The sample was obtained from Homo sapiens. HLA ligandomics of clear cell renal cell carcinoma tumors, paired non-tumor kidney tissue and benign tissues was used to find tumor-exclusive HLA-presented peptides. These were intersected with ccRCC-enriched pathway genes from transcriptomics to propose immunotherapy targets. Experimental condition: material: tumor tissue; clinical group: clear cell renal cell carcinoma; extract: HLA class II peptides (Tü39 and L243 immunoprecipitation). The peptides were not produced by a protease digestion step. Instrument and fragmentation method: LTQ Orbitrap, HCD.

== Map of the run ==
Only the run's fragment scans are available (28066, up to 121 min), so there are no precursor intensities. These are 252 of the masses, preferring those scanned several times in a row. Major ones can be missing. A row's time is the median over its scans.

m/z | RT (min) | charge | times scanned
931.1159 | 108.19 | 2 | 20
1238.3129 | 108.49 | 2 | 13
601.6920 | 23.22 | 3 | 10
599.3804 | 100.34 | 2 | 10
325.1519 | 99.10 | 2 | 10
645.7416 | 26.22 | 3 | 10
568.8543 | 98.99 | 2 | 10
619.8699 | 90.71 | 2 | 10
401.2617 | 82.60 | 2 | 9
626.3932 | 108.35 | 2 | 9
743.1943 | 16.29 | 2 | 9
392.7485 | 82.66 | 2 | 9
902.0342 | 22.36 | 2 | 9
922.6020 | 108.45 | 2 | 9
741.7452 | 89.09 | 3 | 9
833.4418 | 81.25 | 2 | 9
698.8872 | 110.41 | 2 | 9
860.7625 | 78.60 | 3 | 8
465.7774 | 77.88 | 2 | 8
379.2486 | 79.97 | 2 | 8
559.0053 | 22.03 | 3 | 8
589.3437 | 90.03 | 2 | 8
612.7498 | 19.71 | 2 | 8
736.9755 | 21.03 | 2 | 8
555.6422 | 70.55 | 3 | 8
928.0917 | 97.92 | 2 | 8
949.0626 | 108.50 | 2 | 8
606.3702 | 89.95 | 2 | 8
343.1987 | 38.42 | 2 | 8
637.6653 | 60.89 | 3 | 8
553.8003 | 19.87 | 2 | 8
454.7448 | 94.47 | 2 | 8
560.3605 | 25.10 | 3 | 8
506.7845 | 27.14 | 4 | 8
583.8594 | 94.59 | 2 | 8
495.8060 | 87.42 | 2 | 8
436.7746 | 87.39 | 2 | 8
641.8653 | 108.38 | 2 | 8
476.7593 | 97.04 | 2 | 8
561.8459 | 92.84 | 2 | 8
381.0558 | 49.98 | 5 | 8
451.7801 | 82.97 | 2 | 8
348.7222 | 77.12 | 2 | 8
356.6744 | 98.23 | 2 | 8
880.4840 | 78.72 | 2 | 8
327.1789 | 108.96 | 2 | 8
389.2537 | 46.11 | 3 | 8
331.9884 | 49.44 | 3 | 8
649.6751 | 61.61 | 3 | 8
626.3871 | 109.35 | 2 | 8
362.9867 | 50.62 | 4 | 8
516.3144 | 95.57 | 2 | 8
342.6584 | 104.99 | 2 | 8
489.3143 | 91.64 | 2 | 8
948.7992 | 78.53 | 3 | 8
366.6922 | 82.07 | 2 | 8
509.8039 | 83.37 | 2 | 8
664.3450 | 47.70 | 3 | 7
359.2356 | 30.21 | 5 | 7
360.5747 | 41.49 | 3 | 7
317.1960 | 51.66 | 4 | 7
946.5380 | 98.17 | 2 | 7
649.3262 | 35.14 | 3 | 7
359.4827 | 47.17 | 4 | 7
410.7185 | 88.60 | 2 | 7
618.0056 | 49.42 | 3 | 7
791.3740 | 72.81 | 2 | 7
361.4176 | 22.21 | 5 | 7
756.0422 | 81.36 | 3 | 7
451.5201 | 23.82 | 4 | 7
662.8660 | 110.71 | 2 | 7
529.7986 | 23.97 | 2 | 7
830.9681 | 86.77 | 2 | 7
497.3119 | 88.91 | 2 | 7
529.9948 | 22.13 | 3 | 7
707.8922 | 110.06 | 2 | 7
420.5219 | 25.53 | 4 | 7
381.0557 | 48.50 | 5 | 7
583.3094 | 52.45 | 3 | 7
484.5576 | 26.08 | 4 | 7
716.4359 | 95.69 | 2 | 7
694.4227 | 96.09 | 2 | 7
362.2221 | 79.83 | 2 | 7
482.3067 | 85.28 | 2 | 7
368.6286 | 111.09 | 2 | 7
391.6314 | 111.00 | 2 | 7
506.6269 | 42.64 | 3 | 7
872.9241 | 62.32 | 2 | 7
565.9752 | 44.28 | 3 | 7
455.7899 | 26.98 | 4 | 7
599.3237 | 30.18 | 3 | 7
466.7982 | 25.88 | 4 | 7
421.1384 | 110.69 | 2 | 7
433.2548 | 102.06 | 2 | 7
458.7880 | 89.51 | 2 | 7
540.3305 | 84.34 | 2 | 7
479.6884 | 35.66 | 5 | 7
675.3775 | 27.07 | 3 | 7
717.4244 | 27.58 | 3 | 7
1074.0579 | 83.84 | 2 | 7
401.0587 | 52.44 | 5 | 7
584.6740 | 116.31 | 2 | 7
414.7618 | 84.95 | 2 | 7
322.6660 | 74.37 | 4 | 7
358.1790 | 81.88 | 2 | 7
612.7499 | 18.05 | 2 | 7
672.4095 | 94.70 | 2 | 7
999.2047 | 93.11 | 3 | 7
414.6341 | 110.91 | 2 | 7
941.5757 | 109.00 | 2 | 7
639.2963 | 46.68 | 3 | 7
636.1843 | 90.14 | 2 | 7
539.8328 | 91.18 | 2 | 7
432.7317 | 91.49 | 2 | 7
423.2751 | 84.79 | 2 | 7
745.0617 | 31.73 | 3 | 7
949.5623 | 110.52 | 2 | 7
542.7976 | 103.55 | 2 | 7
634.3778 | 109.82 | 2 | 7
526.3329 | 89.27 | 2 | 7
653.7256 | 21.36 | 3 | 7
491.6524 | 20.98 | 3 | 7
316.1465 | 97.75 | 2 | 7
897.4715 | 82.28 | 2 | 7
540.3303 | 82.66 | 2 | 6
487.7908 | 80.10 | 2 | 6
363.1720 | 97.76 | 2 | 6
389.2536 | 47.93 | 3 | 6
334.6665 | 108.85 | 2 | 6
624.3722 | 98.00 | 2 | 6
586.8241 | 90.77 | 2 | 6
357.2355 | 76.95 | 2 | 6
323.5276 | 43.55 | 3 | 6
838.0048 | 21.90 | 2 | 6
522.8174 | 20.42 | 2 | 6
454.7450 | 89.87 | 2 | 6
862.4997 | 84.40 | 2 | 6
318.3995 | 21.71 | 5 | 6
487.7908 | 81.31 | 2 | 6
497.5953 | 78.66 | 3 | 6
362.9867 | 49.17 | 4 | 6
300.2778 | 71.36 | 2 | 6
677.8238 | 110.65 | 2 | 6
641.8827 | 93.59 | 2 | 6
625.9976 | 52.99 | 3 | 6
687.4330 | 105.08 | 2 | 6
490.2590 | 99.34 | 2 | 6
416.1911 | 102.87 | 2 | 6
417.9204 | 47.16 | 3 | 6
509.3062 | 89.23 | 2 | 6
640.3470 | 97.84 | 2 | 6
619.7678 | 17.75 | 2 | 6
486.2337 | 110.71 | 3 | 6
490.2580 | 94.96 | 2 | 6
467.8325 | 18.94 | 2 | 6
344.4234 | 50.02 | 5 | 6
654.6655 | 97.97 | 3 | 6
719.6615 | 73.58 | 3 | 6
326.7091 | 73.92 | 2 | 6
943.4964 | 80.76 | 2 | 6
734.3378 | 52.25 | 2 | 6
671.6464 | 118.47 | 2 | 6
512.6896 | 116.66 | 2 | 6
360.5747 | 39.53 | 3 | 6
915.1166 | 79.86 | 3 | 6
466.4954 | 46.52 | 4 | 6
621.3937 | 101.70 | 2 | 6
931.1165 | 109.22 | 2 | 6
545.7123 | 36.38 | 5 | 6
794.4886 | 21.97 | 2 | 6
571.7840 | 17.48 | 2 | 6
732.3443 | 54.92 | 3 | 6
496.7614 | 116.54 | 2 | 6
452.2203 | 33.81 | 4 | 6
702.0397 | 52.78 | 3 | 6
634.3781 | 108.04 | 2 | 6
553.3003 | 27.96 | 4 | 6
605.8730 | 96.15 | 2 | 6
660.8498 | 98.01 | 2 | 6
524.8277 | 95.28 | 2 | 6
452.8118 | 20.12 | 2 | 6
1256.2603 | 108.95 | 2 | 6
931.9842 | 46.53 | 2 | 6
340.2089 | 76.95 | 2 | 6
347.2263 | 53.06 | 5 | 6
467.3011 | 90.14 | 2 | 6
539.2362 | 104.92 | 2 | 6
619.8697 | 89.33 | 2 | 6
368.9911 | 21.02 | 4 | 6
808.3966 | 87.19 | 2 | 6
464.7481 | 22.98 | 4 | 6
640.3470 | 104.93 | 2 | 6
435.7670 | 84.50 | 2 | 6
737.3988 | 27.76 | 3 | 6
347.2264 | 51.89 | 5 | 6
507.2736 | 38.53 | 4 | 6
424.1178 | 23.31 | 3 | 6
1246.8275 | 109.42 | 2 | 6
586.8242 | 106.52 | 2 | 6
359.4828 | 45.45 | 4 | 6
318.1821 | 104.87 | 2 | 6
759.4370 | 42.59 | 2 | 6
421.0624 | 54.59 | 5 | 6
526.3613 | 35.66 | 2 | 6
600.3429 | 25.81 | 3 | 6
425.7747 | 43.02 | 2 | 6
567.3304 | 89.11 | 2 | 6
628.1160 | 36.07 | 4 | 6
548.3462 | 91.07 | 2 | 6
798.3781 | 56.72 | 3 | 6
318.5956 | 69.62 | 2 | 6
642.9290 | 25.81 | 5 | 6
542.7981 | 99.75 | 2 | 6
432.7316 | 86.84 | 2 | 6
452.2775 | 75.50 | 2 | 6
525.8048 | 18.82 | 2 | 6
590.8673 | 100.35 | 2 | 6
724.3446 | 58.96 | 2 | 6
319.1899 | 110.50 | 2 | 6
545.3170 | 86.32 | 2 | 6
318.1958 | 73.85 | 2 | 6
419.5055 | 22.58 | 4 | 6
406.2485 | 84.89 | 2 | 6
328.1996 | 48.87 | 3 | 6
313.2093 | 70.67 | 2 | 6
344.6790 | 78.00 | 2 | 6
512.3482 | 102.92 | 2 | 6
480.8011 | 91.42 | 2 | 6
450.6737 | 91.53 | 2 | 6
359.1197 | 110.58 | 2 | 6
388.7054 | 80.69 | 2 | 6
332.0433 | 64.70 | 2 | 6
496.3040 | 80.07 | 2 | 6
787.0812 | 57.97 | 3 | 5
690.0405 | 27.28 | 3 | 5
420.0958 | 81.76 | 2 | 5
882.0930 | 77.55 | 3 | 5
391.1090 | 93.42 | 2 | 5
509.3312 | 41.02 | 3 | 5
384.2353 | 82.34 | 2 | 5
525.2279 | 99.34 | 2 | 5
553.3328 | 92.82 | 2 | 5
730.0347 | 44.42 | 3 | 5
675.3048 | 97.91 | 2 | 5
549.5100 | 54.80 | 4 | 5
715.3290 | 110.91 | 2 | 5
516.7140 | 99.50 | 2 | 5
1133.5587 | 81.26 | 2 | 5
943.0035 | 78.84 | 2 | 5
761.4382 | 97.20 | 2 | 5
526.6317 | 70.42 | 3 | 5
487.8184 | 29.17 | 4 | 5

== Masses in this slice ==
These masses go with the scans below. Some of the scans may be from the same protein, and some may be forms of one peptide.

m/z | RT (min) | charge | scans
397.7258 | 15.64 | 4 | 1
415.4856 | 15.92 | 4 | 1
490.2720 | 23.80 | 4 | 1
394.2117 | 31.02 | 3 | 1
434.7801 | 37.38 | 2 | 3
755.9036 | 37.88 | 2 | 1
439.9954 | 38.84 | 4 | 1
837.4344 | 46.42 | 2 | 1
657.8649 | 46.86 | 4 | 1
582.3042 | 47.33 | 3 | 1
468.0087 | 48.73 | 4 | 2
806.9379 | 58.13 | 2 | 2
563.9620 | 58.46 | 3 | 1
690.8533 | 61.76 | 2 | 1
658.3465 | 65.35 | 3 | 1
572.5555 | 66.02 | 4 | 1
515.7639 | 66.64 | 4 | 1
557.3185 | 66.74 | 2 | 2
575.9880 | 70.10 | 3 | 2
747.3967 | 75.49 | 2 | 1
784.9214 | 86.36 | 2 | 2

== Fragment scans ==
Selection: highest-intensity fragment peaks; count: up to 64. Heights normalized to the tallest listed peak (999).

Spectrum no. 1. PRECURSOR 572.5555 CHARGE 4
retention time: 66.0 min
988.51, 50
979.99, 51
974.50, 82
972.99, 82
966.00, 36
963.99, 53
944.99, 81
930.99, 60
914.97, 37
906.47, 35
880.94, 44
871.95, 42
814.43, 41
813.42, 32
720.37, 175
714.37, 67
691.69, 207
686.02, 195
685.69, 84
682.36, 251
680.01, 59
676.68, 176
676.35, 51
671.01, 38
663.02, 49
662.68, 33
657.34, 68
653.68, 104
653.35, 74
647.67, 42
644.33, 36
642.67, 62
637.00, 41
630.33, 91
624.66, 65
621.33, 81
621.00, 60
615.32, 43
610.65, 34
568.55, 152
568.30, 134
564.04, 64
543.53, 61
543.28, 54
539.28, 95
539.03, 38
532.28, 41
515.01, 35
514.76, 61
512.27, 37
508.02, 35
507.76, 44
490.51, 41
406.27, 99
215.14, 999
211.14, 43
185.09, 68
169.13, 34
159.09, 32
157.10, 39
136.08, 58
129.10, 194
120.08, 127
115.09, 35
Marked peaks:
120.08,imm(F)
159.09,imm(W)
215.14,y2
568.30,precursor-NH3++++
568.55,precursor-NH3++++ isotope
630.33,y10++
657.34,b10++
662.68,b15+++
663.02,b15+++ isotope
691.69,b16+++
720.37,y17+++
814.43,b12++
944.99,b14++
974.50,y8
Matches:
1. KWDRELISERWKNFPSPV (0.90)

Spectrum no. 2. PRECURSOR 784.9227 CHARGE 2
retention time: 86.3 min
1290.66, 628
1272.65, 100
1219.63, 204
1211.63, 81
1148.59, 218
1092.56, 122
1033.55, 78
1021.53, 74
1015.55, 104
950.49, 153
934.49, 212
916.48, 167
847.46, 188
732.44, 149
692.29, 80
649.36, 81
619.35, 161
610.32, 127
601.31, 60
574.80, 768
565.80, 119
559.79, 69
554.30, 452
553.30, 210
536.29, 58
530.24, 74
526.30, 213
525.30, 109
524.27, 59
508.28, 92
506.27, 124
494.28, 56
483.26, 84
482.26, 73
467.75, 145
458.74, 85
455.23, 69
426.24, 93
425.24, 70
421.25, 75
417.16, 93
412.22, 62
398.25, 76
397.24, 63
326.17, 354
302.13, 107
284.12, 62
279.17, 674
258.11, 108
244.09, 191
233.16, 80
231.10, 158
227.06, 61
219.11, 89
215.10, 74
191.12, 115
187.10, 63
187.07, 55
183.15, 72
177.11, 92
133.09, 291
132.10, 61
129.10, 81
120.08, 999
Marked peaks:
120.08,imm(F)
132.10,y1
187.07,int. DA
191.12,int. AF-CO
215.10,int. VD
219.11,int. AF
258.11,int. DAA
279.17,y2
284.12,int. DSV-H2O
302.13,int. DSV
417.16,int. DSVD
421.25,int. HGII
458.74,b9-H2O++
467.75,b9++
506.27,b5
508.28,b10-H2O++
565.80,b11-H2O++
574.80,b11++
601.31,b12-H2O++
610.32,b12++
619.35,b6
732.44,b7
847.46,b8
916.48,b9-H2O
934.49,b9
1015.55,b10-H2O
1033.55,b10
1148.59,b11
1219.63,b12
1272.65,b13-H2O
1290.66,b13
Matches:
1. TPHGIILDSVDAAFI (0.99)

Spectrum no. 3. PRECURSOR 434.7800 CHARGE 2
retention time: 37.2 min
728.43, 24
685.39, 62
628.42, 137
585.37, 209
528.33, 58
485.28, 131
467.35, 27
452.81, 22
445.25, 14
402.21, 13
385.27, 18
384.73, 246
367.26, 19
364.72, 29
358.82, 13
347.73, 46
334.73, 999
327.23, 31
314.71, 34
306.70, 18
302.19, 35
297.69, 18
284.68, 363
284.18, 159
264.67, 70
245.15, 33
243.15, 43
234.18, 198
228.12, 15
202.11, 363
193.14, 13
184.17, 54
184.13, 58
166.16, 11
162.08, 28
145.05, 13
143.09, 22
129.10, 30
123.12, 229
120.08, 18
Marked peaks: none
Matches: no reliable match

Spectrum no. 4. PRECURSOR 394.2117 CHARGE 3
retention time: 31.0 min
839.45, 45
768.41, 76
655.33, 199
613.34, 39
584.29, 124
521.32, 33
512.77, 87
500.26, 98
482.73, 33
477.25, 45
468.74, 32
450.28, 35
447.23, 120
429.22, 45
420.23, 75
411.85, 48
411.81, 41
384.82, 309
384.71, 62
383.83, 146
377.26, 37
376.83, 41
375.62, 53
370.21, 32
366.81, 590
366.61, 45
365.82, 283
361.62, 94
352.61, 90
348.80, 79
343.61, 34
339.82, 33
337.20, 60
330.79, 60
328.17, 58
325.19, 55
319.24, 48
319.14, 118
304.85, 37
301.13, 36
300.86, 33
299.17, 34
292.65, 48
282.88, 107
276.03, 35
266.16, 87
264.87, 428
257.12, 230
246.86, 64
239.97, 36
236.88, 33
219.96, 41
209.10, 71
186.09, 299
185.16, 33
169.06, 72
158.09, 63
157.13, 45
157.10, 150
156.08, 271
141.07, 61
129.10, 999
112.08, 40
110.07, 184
Marked peaks:
110.07,imm(H)
129.10,a2
156.08,y1
157.10,b2
257.12,int. ANA
292.65,y4++
299.17,int. NAL
301.13,y2-H2O
319.14,y2
328.17,y5++
337.20,int. AHK
370.21,int. ANAL
384.71,y6++
420.23,y7++
429.22,y3-H2O
447.23,y3
450.28,int. LAHK
468.74,y8-NH3++
477.25,y8++
500.26,int. AHKY
512.77,y9++
584.29,y4
655.33,y5
768.41,y6
839.45,y7
Matches:
1. GVANALAHKYH (0.99)

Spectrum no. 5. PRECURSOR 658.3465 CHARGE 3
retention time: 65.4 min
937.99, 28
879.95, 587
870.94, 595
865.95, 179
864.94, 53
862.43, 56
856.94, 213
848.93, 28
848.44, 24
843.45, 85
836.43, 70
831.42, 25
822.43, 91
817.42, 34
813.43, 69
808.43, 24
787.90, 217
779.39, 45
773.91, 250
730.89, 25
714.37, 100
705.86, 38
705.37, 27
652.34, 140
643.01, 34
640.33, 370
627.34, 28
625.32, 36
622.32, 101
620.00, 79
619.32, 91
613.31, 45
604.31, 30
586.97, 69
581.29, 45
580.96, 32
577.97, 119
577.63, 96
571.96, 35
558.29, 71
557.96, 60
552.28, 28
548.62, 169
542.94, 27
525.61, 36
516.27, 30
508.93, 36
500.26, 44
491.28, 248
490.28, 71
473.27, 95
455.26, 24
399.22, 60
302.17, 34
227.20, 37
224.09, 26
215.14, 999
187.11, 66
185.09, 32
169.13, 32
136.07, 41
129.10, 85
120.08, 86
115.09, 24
Relative to scan 1, the neutral mass is about 314.18 Da lighter. Shared peaks include scan 1's y2. Moved by the same mass, divided by the ion's charge: scan 1's b10++ to 500.26 (b8++ here), b14++ to 787.90 (b12++ here).
Marked peaks:
120.08,imm(F)
185.09,int. PS
215.14,y2
302.17,y3
399.22,y4
500.26,b8++
620.00,y15+++
627.34,b5
652.34,precursor-H2O+++
705.37,b11-H2O++
705.86,b11-NH3++
714.37,b6
779.39,b12-NH3++
787.90,b12++
836.43,b13++
870.94,b14-H2O++
879.95,b14++
Matches:
1. DRELISERWKNFPSPV (0.90)

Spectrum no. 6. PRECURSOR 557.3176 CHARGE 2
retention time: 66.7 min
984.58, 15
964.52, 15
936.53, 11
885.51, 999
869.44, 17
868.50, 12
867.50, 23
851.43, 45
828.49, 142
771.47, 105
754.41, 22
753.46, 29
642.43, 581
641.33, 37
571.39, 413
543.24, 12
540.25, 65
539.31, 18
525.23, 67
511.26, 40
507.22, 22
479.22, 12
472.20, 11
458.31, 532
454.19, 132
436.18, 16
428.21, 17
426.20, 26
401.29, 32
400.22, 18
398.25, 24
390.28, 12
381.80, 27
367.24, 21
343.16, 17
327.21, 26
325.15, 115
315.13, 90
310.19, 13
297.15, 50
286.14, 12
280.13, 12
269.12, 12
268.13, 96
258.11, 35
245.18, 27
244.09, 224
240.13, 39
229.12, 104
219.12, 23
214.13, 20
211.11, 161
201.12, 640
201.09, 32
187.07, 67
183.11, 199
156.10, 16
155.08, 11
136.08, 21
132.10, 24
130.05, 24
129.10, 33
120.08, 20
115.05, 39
Marked peaks:
115.05,int. GG
132.10,y1
187.07,int. GE
201.09,int. EA
201.12,a2
211.11,b2-H2O
214.13,int. GR
229.12,b2
244.09,int. GGE
245.18,y2
258.11,int. GEA
268.13,b3-H2O
286.14,b3
315.13,int. GGEA
325.15,b4-H2O
327.21,int. LGR
343.16,b4
398.25,int. ALGR
401.29,y3
454.19,b5-H2O
458.31,y4
472.20,b5
525.23,b6-H2O
543.24,b6
571.39,y5
642.43,y6
753.46,y7-H2O
771.47,y7
828.49,y8
851.43,b9-H2O
867.50,y9-H2O
869.44,b9
885.51,y9
964.52,b10-H2O
984.58,y10
Matches:
1. EVGGEALGRLL (0.99)

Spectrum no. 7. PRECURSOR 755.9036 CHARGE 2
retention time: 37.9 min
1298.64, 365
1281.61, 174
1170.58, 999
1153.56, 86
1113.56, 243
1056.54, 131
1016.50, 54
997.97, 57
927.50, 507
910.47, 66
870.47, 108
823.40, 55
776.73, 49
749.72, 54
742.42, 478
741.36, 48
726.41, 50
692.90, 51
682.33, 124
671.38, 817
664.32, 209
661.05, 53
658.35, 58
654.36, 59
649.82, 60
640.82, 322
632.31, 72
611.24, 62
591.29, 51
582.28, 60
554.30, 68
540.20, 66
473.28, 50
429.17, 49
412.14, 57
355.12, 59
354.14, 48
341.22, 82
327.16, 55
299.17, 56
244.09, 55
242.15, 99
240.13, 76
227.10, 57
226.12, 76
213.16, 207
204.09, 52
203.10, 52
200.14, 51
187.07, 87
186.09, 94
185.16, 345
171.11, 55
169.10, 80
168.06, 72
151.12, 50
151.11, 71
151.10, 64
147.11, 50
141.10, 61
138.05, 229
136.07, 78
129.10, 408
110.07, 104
Marked peaks:
141.10,int. AP-CO
169.10,int. AP
171.11,y2-H2O
185.16,a2
186.09,int. QG
187.07,int. GE
213.16,b2
242.15,int. LQ
244.09,int. GGE
299.17,y3-H2O
341.22,b3
473.28,y4
554.30,int. PTRQA
640.82,y13-H2O++
649.82,y13++
654.36,y6-NH3
671.38,y6
742.42,y7
870.47,y8
910.47,y9-NH3
927.50,y9
1056.54,y10
1113.56,y11
1153.56,y12-NH3
1170.58,y12
1281.61,y13-NH3
1298.64,y13
Matches:
1. VLQGGEGQAPTRQAV (0.99)

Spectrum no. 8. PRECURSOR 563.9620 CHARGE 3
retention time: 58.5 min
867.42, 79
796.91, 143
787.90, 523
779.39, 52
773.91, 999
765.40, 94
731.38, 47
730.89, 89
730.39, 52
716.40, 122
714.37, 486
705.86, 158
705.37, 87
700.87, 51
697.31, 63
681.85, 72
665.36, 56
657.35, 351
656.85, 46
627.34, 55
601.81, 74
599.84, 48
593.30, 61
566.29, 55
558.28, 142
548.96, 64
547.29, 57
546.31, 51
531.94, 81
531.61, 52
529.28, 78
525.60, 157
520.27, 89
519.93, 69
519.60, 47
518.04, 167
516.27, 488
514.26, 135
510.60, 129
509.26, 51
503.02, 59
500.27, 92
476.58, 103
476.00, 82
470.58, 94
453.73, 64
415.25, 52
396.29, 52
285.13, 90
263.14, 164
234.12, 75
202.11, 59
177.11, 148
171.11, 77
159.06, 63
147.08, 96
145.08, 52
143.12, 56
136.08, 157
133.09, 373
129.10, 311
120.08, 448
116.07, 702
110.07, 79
Compared with scan 5, this peptide measures about 283.15 Da lighter. The peaks in common include that scan's b5, b6, b8++ and b12++. Moved by the same mass: scan 5's y4 to 116.07 (y1 here).
Marked peaks:
116.07,y1
120.08,imm(F)
263.14,y2
500.27,b8++
514.26,b4
558.28,precursor-NH3+++
593.30,b9++
627.34,b5
657.35,b10++
700.87,y11-H2O++
705.37,b11-H2O++
705.86,b11-NH3++
714.37,b6
779.39,b12-NH3++
787.90,b12++
Matches:
1. DRELISERWKNFP (0.99)

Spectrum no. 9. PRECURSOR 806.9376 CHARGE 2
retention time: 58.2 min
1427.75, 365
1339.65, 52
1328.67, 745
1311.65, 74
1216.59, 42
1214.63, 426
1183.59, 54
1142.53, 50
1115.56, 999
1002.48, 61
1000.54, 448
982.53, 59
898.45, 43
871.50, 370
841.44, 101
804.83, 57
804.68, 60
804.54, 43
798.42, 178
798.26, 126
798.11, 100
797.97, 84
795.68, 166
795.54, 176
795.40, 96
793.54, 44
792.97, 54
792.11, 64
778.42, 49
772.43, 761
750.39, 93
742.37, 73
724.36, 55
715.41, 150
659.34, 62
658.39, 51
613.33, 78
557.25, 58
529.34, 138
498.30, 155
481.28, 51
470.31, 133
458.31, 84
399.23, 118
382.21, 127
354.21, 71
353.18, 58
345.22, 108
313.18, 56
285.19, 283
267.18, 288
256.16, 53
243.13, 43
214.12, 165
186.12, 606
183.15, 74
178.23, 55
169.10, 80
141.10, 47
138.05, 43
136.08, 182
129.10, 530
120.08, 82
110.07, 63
Marked peaks:
169.10,b2-NH3
186.12,b2
214.12,int. VN
267.18,b3-H2O
285.19,b3
313.18,int. VNV
345.22,y3
382.21,b4-NH3
399.23,b4
458.31,y4
470.31,a5
481.28,b5-NH3
498.30,b5
529.34,y5
613.33,b6
658.39,y6
715.41,y7
724.36,b7-H2O
742.37,b7
772.43,y8
778.42,y15++
798.42,precursor-NH3++
841.44,b8
871.50,y9
898.45,b9
982.53,y10-H2O
1000.54,y10
1115.56,y11
1214.63,y12
1311.65,y13-NH3
1328.67,y13
1427.75,y14
Matches:
1. GKVNVDEVGGEALGRL (0.99)

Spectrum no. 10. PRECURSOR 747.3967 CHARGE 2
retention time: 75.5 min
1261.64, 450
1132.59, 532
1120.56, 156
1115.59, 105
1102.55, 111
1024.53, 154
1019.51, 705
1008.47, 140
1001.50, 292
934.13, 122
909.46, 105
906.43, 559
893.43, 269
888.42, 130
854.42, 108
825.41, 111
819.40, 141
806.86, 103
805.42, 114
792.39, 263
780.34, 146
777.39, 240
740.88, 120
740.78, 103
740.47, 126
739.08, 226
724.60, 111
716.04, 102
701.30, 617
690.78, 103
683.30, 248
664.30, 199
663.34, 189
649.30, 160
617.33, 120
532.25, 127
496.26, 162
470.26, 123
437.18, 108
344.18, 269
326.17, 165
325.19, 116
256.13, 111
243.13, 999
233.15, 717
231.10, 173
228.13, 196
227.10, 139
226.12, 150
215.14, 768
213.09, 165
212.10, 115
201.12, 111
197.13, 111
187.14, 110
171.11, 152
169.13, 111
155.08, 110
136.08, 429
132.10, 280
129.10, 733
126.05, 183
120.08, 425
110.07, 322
Marked peaks:
110.07,imm(H)
132.10,y1
201.12,int. SI
212.10,int. NP
213.09,int. PD
215.14,a2
228.13,int. IN
231.10,int. ET
233.15,y2
243.13,b2
325.19,int. INP
344.18,y3-H2O
437.18,int. PDHS
470.26,b4
617.33,y11-H2O++
663.34,int. PDHSII
819.40,b7
888.42,b8-H2O
906.43,b8
909.46,y8-H2O
1001.50,b9-H2O
1019.51,b9
1024.53,y9
1120.56,y10-H2O
1132.59,b10
1261.64,b11
Matches:
1. LEINPDHSIIETL (0.99)

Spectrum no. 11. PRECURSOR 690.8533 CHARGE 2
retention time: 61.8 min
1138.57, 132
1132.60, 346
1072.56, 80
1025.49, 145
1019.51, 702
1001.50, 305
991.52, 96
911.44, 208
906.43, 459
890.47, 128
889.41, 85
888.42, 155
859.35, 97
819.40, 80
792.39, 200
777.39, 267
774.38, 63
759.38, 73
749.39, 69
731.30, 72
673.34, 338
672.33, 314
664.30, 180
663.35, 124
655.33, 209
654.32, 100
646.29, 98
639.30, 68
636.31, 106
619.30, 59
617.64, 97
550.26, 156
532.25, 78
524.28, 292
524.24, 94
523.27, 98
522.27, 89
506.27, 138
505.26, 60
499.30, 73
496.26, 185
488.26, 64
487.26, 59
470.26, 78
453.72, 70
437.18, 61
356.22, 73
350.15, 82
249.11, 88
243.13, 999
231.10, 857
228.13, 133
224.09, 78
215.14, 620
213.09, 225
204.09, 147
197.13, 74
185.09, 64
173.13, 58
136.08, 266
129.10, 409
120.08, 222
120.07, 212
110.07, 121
Relative to scan 10, this peptide measures about 113.09 Da lighter. Recurring here: scan 10's b2, b4, b7, b8, b9 and b10. Moved by the same mass: that scan's y2 to 120.07 (y1 here), y9 to 911.44 (y8 here).
Marked peaks:
110.07,imm(H)
120.07,y1
185.09,int. PD-CO
213.09,int. PD
215.14,a2
228.13,int. IN
231.10,y2-H2O
243.13,b2
249.11,y2
350.15,int. PDH
356.22,b3
437.18,int. PDHS
453.72,b8++
470.26,b4
550.26,int. PDHSI
663.35,int. PDHSII
819.40,b7
888.42,b8-H2O
889.41,b8-NH3
906.43,b8
911.44,y8
991.52,a9
1001.50,b9-H2O
1019.51,b9
1025.49,y9
1132.60,b10
1138.57,y10
Matches:
1. LEINPDHSIIET (0.99)

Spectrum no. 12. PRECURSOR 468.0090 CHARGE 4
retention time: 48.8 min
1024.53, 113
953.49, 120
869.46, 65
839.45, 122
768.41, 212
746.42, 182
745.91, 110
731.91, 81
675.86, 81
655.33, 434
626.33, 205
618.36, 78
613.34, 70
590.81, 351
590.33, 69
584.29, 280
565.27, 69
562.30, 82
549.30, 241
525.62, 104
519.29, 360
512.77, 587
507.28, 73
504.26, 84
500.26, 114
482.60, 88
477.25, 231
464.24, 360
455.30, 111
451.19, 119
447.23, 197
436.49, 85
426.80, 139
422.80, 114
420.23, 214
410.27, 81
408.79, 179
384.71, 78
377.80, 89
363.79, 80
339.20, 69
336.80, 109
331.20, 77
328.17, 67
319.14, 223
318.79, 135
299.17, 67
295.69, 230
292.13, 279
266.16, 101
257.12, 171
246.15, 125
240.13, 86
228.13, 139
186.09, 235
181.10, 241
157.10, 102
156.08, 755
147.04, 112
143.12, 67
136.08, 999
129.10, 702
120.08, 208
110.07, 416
Against scan 4, the neutral mass is about 688.39 Da heavier. Recurring here: that scan's y4, y5, y5++, y6, y6++, y7, y8++ and y9++.
Marked peaks:
110.07,imm(H)
129.10,int. GV-CO
136.08,imm(Y)
156.08,y1
157.10,int. GV
186.09,int. AN
228.13,int. VAG
257.12,int. ANA
266.16,int. HK
292.13,b2
299.17,int. NAL
319.14,y2
328.17,y5++
384.71,y6++
420.23,b3
447.23,y3
455.30,int. QKVV
477.25,y8++
500.26,int. AHKY
504.26,y9-NH3++
507.28,b10-NH3++
512.77,y9++
519.29,b4
562.30,y10++
584.29,y4
590.81,y11++
618.36,b5
626.33,y12++
655.33,y5
675.86,y13++
746.42,b7
768.41,y6
839.45,y7
953.49,y8
1024.53,y9
Matches:
1. YQKVVAGVANALAHKYH (0.99)

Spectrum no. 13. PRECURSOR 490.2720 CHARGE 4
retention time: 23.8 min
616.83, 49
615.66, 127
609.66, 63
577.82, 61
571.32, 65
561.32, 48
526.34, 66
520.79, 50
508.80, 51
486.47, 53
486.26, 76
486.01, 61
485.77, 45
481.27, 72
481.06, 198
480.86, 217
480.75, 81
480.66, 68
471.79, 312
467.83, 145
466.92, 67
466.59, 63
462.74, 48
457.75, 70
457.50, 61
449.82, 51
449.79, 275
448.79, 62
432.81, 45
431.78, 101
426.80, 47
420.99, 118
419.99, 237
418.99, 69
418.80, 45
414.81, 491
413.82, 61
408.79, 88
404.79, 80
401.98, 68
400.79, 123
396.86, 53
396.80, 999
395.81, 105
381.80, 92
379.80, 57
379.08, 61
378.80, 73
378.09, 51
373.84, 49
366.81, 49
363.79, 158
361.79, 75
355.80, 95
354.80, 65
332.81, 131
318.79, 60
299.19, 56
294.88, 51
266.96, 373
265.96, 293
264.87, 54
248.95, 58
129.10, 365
Marked peaks:
299.19,b5++
466.59,b12+++
466.92,b12+++ isotope
485.77,precursor-H2O++++
486.01,precursor-NH3++++
486.26,precursor-NH3++++ isotope
520.79,b9++
526.34,b4
561.32,y5
571.32,b15+++
577.82,b10++
609.66,b16+++
615.66,y16+++
616.83,y11++
Matches:
1. LRQKAEADKNDKSVKDL (0.90)

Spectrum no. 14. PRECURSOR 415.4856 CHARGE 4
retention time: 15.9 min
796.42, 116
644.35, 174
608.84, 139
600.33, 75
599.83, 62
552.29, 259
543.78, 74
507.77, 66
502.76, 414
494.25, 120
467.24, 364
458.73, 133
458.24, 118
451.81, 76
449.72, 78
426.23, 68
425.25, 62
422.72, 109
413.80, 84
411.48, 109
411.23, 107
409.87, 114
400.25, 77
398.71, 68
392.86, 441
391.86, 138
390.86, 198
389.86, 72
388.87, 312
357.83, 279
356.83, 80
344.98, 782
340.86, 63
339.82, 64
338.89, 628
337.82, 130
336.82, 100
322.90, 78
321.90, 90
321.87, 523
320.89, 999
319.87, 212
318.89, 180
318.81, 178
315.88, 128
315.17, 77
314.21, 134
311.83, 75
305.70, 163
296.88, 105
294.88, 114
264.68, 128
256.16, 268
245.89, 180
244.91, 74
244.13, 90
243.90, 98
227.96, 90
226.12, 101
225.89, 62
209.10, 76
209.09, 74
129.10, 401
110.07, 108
Marked peaks:
110.07,imm(H)
226.12,b2-H2O
244.13,b2
311.83,y8+++
315.17,y3-NH3
398.71,y7++
411.23,precursor-NH3++++
411.48,precursor-NH3++++ isotope
425.25,b4-H2O
426.23,b4-NH3
458.73,y8-NH3++
467.24,y8++
494.25,y9-NH3++
502.76,y9++
543.78,y10-NH3++
552.29,y10++
600.33,y11-NH3++
608.84,y11++
644.35,y12++
796.42,y7
Matches:
1. KDKAIVAHNRHGNKA (0.99)

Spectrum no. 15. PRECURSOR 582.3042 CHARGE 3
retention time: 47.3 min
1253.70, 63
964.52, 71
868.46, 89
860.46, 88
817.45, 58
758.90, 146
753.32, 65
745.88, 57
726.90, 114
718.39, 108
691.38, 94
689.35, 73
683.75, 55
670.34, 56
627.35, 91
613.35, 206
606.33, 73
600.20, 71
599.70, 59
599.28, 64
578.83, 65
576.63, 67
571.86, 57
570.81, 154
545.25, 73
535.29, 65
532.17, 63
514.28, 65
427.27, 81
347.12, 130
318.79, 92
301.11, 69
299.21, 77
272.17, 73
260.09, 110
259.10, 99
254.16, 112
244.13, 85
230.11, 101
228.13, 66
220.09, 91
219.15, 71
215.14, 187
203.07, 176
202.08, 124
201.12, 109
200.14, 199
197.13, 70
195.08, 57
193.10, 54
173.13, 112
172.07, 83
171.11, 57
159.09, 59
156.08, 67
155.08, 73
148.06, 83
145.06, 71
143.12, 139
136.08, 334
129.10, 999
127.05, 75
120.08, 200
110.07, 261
Marked peaks:
159.09,imm(W)
200.14,b2
202.08,y2-H2O
203.07,y2-NH3
220.09,y2
259.10,y3-H2O
260.09,y3-NH3
299.21,b3
301.11,int. DNA
347.12,y4-NH3
427.27,b4
535.29,b9++
570.81,b10++
576.63,precursor-NH3+++
613.35,b5
627.35,b11++
691.38,b12++
1253.70,b11
Matches:
1. AKVQWKVDNALQSGNS (0.99)

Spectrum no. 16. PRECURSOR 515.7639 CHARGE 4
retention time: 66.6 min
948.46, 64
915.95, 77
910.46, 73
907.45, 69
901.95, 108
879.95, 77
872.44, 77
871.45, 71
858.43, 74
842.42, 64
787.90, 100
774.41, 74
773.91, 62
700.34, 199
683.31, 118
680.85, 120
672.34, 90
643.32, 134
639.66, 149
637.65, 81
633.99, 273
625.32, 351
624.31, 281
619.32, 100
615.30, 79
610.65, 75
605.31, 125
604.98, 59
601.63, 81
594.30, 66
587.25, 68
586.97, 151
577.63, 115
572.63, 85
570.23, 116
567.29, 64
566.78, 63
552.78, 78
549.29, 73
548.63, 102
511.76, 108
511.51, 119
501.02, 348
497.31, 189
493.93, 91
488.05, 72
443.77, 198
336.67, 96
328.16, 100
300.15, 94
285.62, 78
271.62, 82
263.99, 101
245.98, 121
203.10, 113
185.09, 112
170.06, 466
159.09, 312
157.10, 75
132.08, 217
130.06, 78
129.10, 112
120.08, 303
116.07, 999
Marked peaks:
116.07,y1
120.08,imm(F)
159.09,imm(W)
185.09,y2-H2O
203.10,y2
285.62,b4-NH3++
300.15,y3
511.51,precursor-NH3++++
511.76,precursor-NH3++++ isotope
570.23,b4-NH3
587.25,b4
615.30,y10-H2O++
624.31,y10++
625.32,y15+++
672.34,a5
680.85,y11++
683.31,b5-NH3
700.34,b5
871.45,y14-NH3++
872.44,b13-NH3++
Matches:
1. WDRELISERWKNFPSP (0.99)

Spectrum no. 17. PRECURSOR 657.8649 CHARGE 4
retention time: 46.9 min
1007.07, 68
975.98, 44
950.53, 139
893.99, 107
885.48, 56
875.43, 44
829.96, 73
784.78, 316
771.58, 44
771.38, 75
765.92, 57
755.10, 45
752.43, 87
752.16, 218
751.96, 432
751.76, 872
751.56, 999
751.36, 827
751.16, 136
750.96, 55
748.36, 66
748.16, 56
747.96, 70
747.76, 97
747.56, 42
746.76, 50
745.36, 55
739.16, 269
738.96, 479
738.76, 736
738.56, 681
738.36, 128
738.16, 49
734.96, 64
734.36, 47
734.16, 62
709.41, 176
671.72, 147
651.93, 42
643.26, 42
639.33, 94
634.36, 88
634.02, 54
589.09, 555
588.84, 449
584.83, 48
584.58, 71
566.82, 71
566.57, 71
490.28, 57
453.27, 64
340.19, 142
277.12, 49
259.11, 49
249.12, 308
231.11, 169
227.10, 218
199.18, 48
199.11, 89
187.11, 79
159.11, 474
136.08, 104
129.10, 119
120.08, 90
Marked peaks:
120.08,imm(F)
249.12,a2
259.11,b2-H2O
277.12,b2
588.84,y21++++
589.09,y21++++ isotope
634.02,y17+++
634.36,y17+++ isotope
671.72,y18+++
709.41,y19+++
752.43,y20+++
765.92,y14++
784.78,y21+++
829.96,y15++
885.48,y16-NH3++
893.99,y16++
950.53,y17++
1007.07,y18++
Matches:
1. EFPEIIIQKDKAIVAHNRHGNKA (0.90)

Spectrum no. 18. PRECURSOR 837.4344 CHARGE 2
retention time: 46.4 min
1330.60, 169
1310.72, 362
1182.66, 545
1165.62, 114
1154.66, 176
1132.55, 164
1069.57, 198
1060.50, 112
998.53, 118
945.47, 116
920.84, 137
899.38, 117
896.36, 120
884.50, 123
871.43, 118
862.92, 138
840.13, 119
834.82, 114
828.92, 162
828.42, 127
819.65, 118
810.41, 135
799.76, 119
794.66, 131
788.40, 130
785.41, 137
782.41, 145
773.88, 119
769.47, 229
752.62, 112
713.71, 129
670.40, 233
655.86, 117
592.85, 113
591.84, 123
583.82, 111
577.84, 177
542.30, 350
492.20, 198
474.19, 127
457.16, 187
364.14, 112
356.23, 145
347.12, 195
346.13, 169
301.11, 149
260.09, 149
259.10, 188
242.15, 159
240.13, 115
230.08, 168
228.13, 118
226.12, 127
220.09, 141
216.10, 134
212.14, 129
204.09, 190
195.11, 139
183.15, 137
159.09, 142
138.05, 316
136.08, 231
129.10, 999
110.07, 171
Against scan 15, this peptide measures about 71.04 Da lighter. Recurring here: that scan's y2. Moved by the same mass, divided by the ion's charge: that scan's b4 to 356.23 (b3 here), b5 to 542.30 (b4 here), b11 to 1182.66 (b10 here), b11++ to 591.84 (b10++ here), b12++ to 655.86 (b11++ here).
Marked peaks:
159.09,imm(W)
216.10,int. QS
220.09,y2
228.13,int. VQ
230.08,int. DN
242.15,int. LQ
259.10,y3-H2O
260.09,y3-NH3
301.11,int. DNA
346.13,y4-H2O
347.12,y4-NH3
356.23,b3
364.14,y4
474.19,y5-H2O
492.20,y5
542.30,b4
591.84,b10++
655.86,b11++
670.40,b5
769.47,b6
828.42,precursor-H2O++
828.92,precursor-NH3++
884.50,b7
998.53,b8
1069.57,b9
1132.55,y11
1154.66,a10
1165.62,b10-NH3
1182.66,b10
1310.72,b11
Matches:
1. KVQWKVDNALQSGNS (0.99)

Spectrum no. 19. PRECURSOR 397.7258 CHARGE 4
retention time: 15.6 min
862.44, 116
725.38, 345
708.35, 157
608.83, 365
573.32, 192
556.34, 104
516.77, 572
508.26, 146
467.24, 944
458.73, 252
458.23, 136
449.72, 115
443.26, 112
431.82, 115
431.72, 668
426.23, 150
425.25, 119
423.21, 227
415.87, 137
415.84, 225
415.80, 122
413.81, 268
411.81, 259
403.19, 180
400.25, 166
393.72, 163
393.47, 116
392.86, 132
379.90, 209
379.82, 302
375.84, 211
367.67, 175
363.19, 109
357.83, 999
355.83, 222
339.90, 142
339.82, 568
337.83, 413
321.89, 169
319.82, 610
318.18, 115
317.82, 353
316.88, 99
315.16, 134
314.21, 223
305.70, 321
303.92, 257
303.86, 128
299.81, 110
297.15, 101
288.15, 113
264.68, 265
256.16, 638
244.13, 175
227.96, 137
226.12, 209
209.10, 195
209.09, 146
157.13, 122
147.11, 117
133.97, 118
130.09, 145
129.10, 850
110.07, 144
Against scan 14, this peptide measures about 71.04 Da lighter. The peaks in common include that scan's b2. Shifted by that mass, divided by the ion's charge: scan 14's y7 to 725.38 (y6 here), y7++ to 363.19 (y6++ here), y8++ to 431.72 (y7++ here), y8+++ to 288.15 (y7+++ here), y9++ to 467.24 (y8++ here).
Marked peaks:
110.07,imm(H)
129.10,y1-H2O
130.09,y1-NH3
147.11,y1
226.12,b2-H2O
244.13,b2
288.15,y7+++
315.16,int. DKA
318.18,y3
363.19,y6++
393.47,precursor-NH3++++
393.72,precursor-NH3++++ isotope
423.21,y7-NH3++
425.25,b4-H2O
426.23,b4-NH3
431.72,y7++
443.26,b4
458.73,y8-NH3++
467.24,y8++
508.26,y9-NH3++
516.77,y9++
556.34,b5
573.32,y10++
608.83,y11++
708.35,y6-NH3
725.38,y6
862.44,y7
Matches:
1. KDKAIVAHNRHGNK (0.99)

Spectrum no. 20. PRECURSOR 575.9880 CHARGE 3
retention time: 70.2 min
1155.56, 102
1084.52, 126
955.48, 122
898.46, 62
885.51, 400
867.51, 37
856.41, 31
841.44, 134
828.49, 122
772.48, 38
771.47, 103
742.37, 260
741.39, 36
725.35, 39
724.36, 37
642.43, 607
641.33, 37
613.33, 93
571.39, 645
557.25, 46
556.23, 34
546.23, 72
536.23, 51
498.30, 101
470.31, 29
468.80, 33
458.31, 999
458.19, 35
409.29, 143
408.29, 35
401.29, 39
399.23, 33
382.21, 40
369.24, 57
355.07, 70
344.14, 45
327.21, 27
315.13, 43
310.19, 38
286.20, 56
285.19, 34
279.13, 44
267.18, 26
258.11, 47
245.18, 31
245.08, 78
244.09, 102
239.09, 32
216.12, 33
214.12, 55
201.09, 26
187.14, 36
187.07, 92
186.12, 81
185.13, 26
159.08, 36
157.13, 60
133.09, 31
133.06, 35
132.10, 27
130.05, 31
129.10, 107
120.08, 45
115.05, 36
Against scan 9, the neutral mass is about 113.08 Da heavier. The peaks in common include scan 9's b2, b3, b4, b5, b6, b7, b8 and b9. Moved by the same mass: that scan's y3 to 458.31 (y4 here), y4 to 571.39 (y5 here), y5 to 642.43 (y6 here), y6 to 771.47 (y7 here), y7 to 828.49 (y8 here).
Marked peaks:
115.05,int. GG
132.10,y1
157.13,int. AL-CO
159.08,int. GE-CO
185.13,int. AL
186.12,b2
187.07,int. GE
201.09,int. EA
214.12,int. VN
244.09,int. GGE
245.08,int. DE
245.18,y2
258.11,int. GEA
267.18,b3-H2O
285.19,b3
286.20,y5++
315.13,int. GGEA
327.21,int. LGR
344.14,int. VDE
382.21,b4-NH3
399.23,b4
401.29,y3
458.19,int. NVDE
458.31,y4
470.31,a5
498.30,b5
571.39,y5
613.33,b6
642.43,y6
724.36,b7-H2O
741.39,b15++
742.37,b7
771.47,y7
828.49,y8
841.44,b8
885.51,y9
898.46,b9
955.48,b10
1084.52,b11
1155.56,b12
Matches:
1. GKVNVDEVGGEALGRLL (0.99)

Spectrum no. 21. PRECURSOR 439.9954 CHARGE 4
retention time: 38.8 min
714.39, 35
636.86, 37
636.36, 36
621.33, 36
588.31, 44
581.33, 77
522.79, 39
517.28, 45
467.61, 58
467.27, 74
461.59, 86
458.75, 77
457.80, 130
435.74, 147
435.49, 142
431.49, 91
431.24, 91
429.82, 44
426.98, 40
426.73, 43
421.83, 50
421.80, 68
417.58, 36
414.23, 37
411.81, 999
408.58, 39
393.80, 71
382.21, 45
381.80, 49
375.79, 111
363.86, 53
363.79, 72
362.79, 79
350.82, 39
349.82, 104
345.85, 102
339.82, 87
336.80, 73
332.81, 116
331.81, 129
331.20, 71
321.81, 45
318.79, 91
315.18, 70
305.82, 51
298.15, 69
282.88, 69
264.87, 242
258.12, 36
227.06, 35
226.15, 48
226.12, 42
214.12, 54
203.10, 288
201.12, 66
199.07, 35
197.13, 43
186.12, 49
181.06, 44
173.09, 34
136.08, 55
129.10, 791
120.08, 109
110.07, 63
Marked peaks:
203.10,y2
227.06,b2-H2O
331.20,y3
414.23,y7-H2O++
435.49,precursor-H2O++++
435.74,precursor-NH3++++
458.75,y8++
517.28,y4
522.79,y9++
581.33,b5-H2O
588.31,y5
636.36,y11++
636.86,y11++ isotope
Matches:
1. EDIKLNKAEKAWKPS (0.99)

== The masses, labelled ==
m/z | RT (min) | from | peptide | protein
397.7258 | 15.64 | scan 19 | KDKAIVAHNRHGNK | PECAM1
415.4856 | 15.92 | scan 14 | KDKAIVAHNRHGNKA | PECAM1
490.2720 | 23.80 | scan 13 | LRQKAEADKNDKSVKDL | HSP90AA1
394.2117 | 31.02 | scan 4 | GVANALAHKYH | HBB (or a close relative)
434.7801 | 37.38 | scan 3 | unassigned | -
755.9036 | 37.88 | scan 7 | VLQGGEGQAPTRQAV | ACAT1
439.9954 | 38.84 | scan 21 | EDIKLNKAEKAWKPS | EIF4G1
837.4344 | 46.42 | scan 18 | KVQWKVDNALQSGNS | IGKC (or a close relative)
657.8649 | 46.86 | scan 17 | EFPEIIIQKDKAIVAHNRHGNKA | PECAM1
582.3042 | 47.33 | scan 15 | AKVQWKVDNALQSGNS | IGKC (or a close relative)
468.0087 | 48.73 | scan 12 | YQKVVAGVANALAHKYH | HBB (or a close relative)
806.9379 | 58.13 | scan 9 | GKVNVDEVGGEALGRL | HBB (or a close relative)
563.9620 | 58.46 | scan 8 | DRELISERWKNFP | HPX
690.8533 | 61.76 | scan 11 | LEINPDHSIIET | HSP90AA1
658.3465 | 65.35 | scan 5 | DRELISERWKNFPSPV | HPX
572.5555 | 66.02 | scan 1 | KWDRELISERWKNFPSPV | HPX
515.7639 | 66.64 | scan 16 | WDRELISERWKNFPSP | HPX
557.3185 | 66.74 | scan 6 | EVGGEALGRLL | HBB (or a close relative)
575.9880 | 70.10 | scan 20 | GKVNVDEVGGEALGRLL | HBB (or a close relative)
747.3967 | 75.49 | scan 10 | LEINPDHSIIETL | HSP90AA1
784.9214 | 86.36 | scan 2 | TPHGIILDSVDAAFI | HPX

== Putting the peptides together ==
- Scans 1, 2, 5, 8 and 16: 5 peptides of Hemopexin (HPX, P02790). These scans cover residues 80-97 and 351-365 of its 462 residues.
- Scans 4, 6, 9, 12 and 20: 5 peptides of Hemoglobin subunit beta (HBB, P68871). These scans cover residues 17-33 and 131-147 of its 147 residues. 2 of the peptides could also come from a close relative.
- Scans 10, 11 and 13: 3 peptides of Heat shock protein HSP 90-alpha (HSP90AA1, P07900). These scans cover residues 634-662 of its 732 residues.
- Scans 14, 17 and 19: 3 peptides of Platelet endothelial cell adhesion molecule (PECAM1, P16284). These scans cover residues 266-288 of its 738 residues.
- Scans 15 and 18: 2 peptides of Immunoglobulin kappa constant (IGKC, P01834). These scans cover residues 37-52 of its 107 residues. Each could also come from a close relative.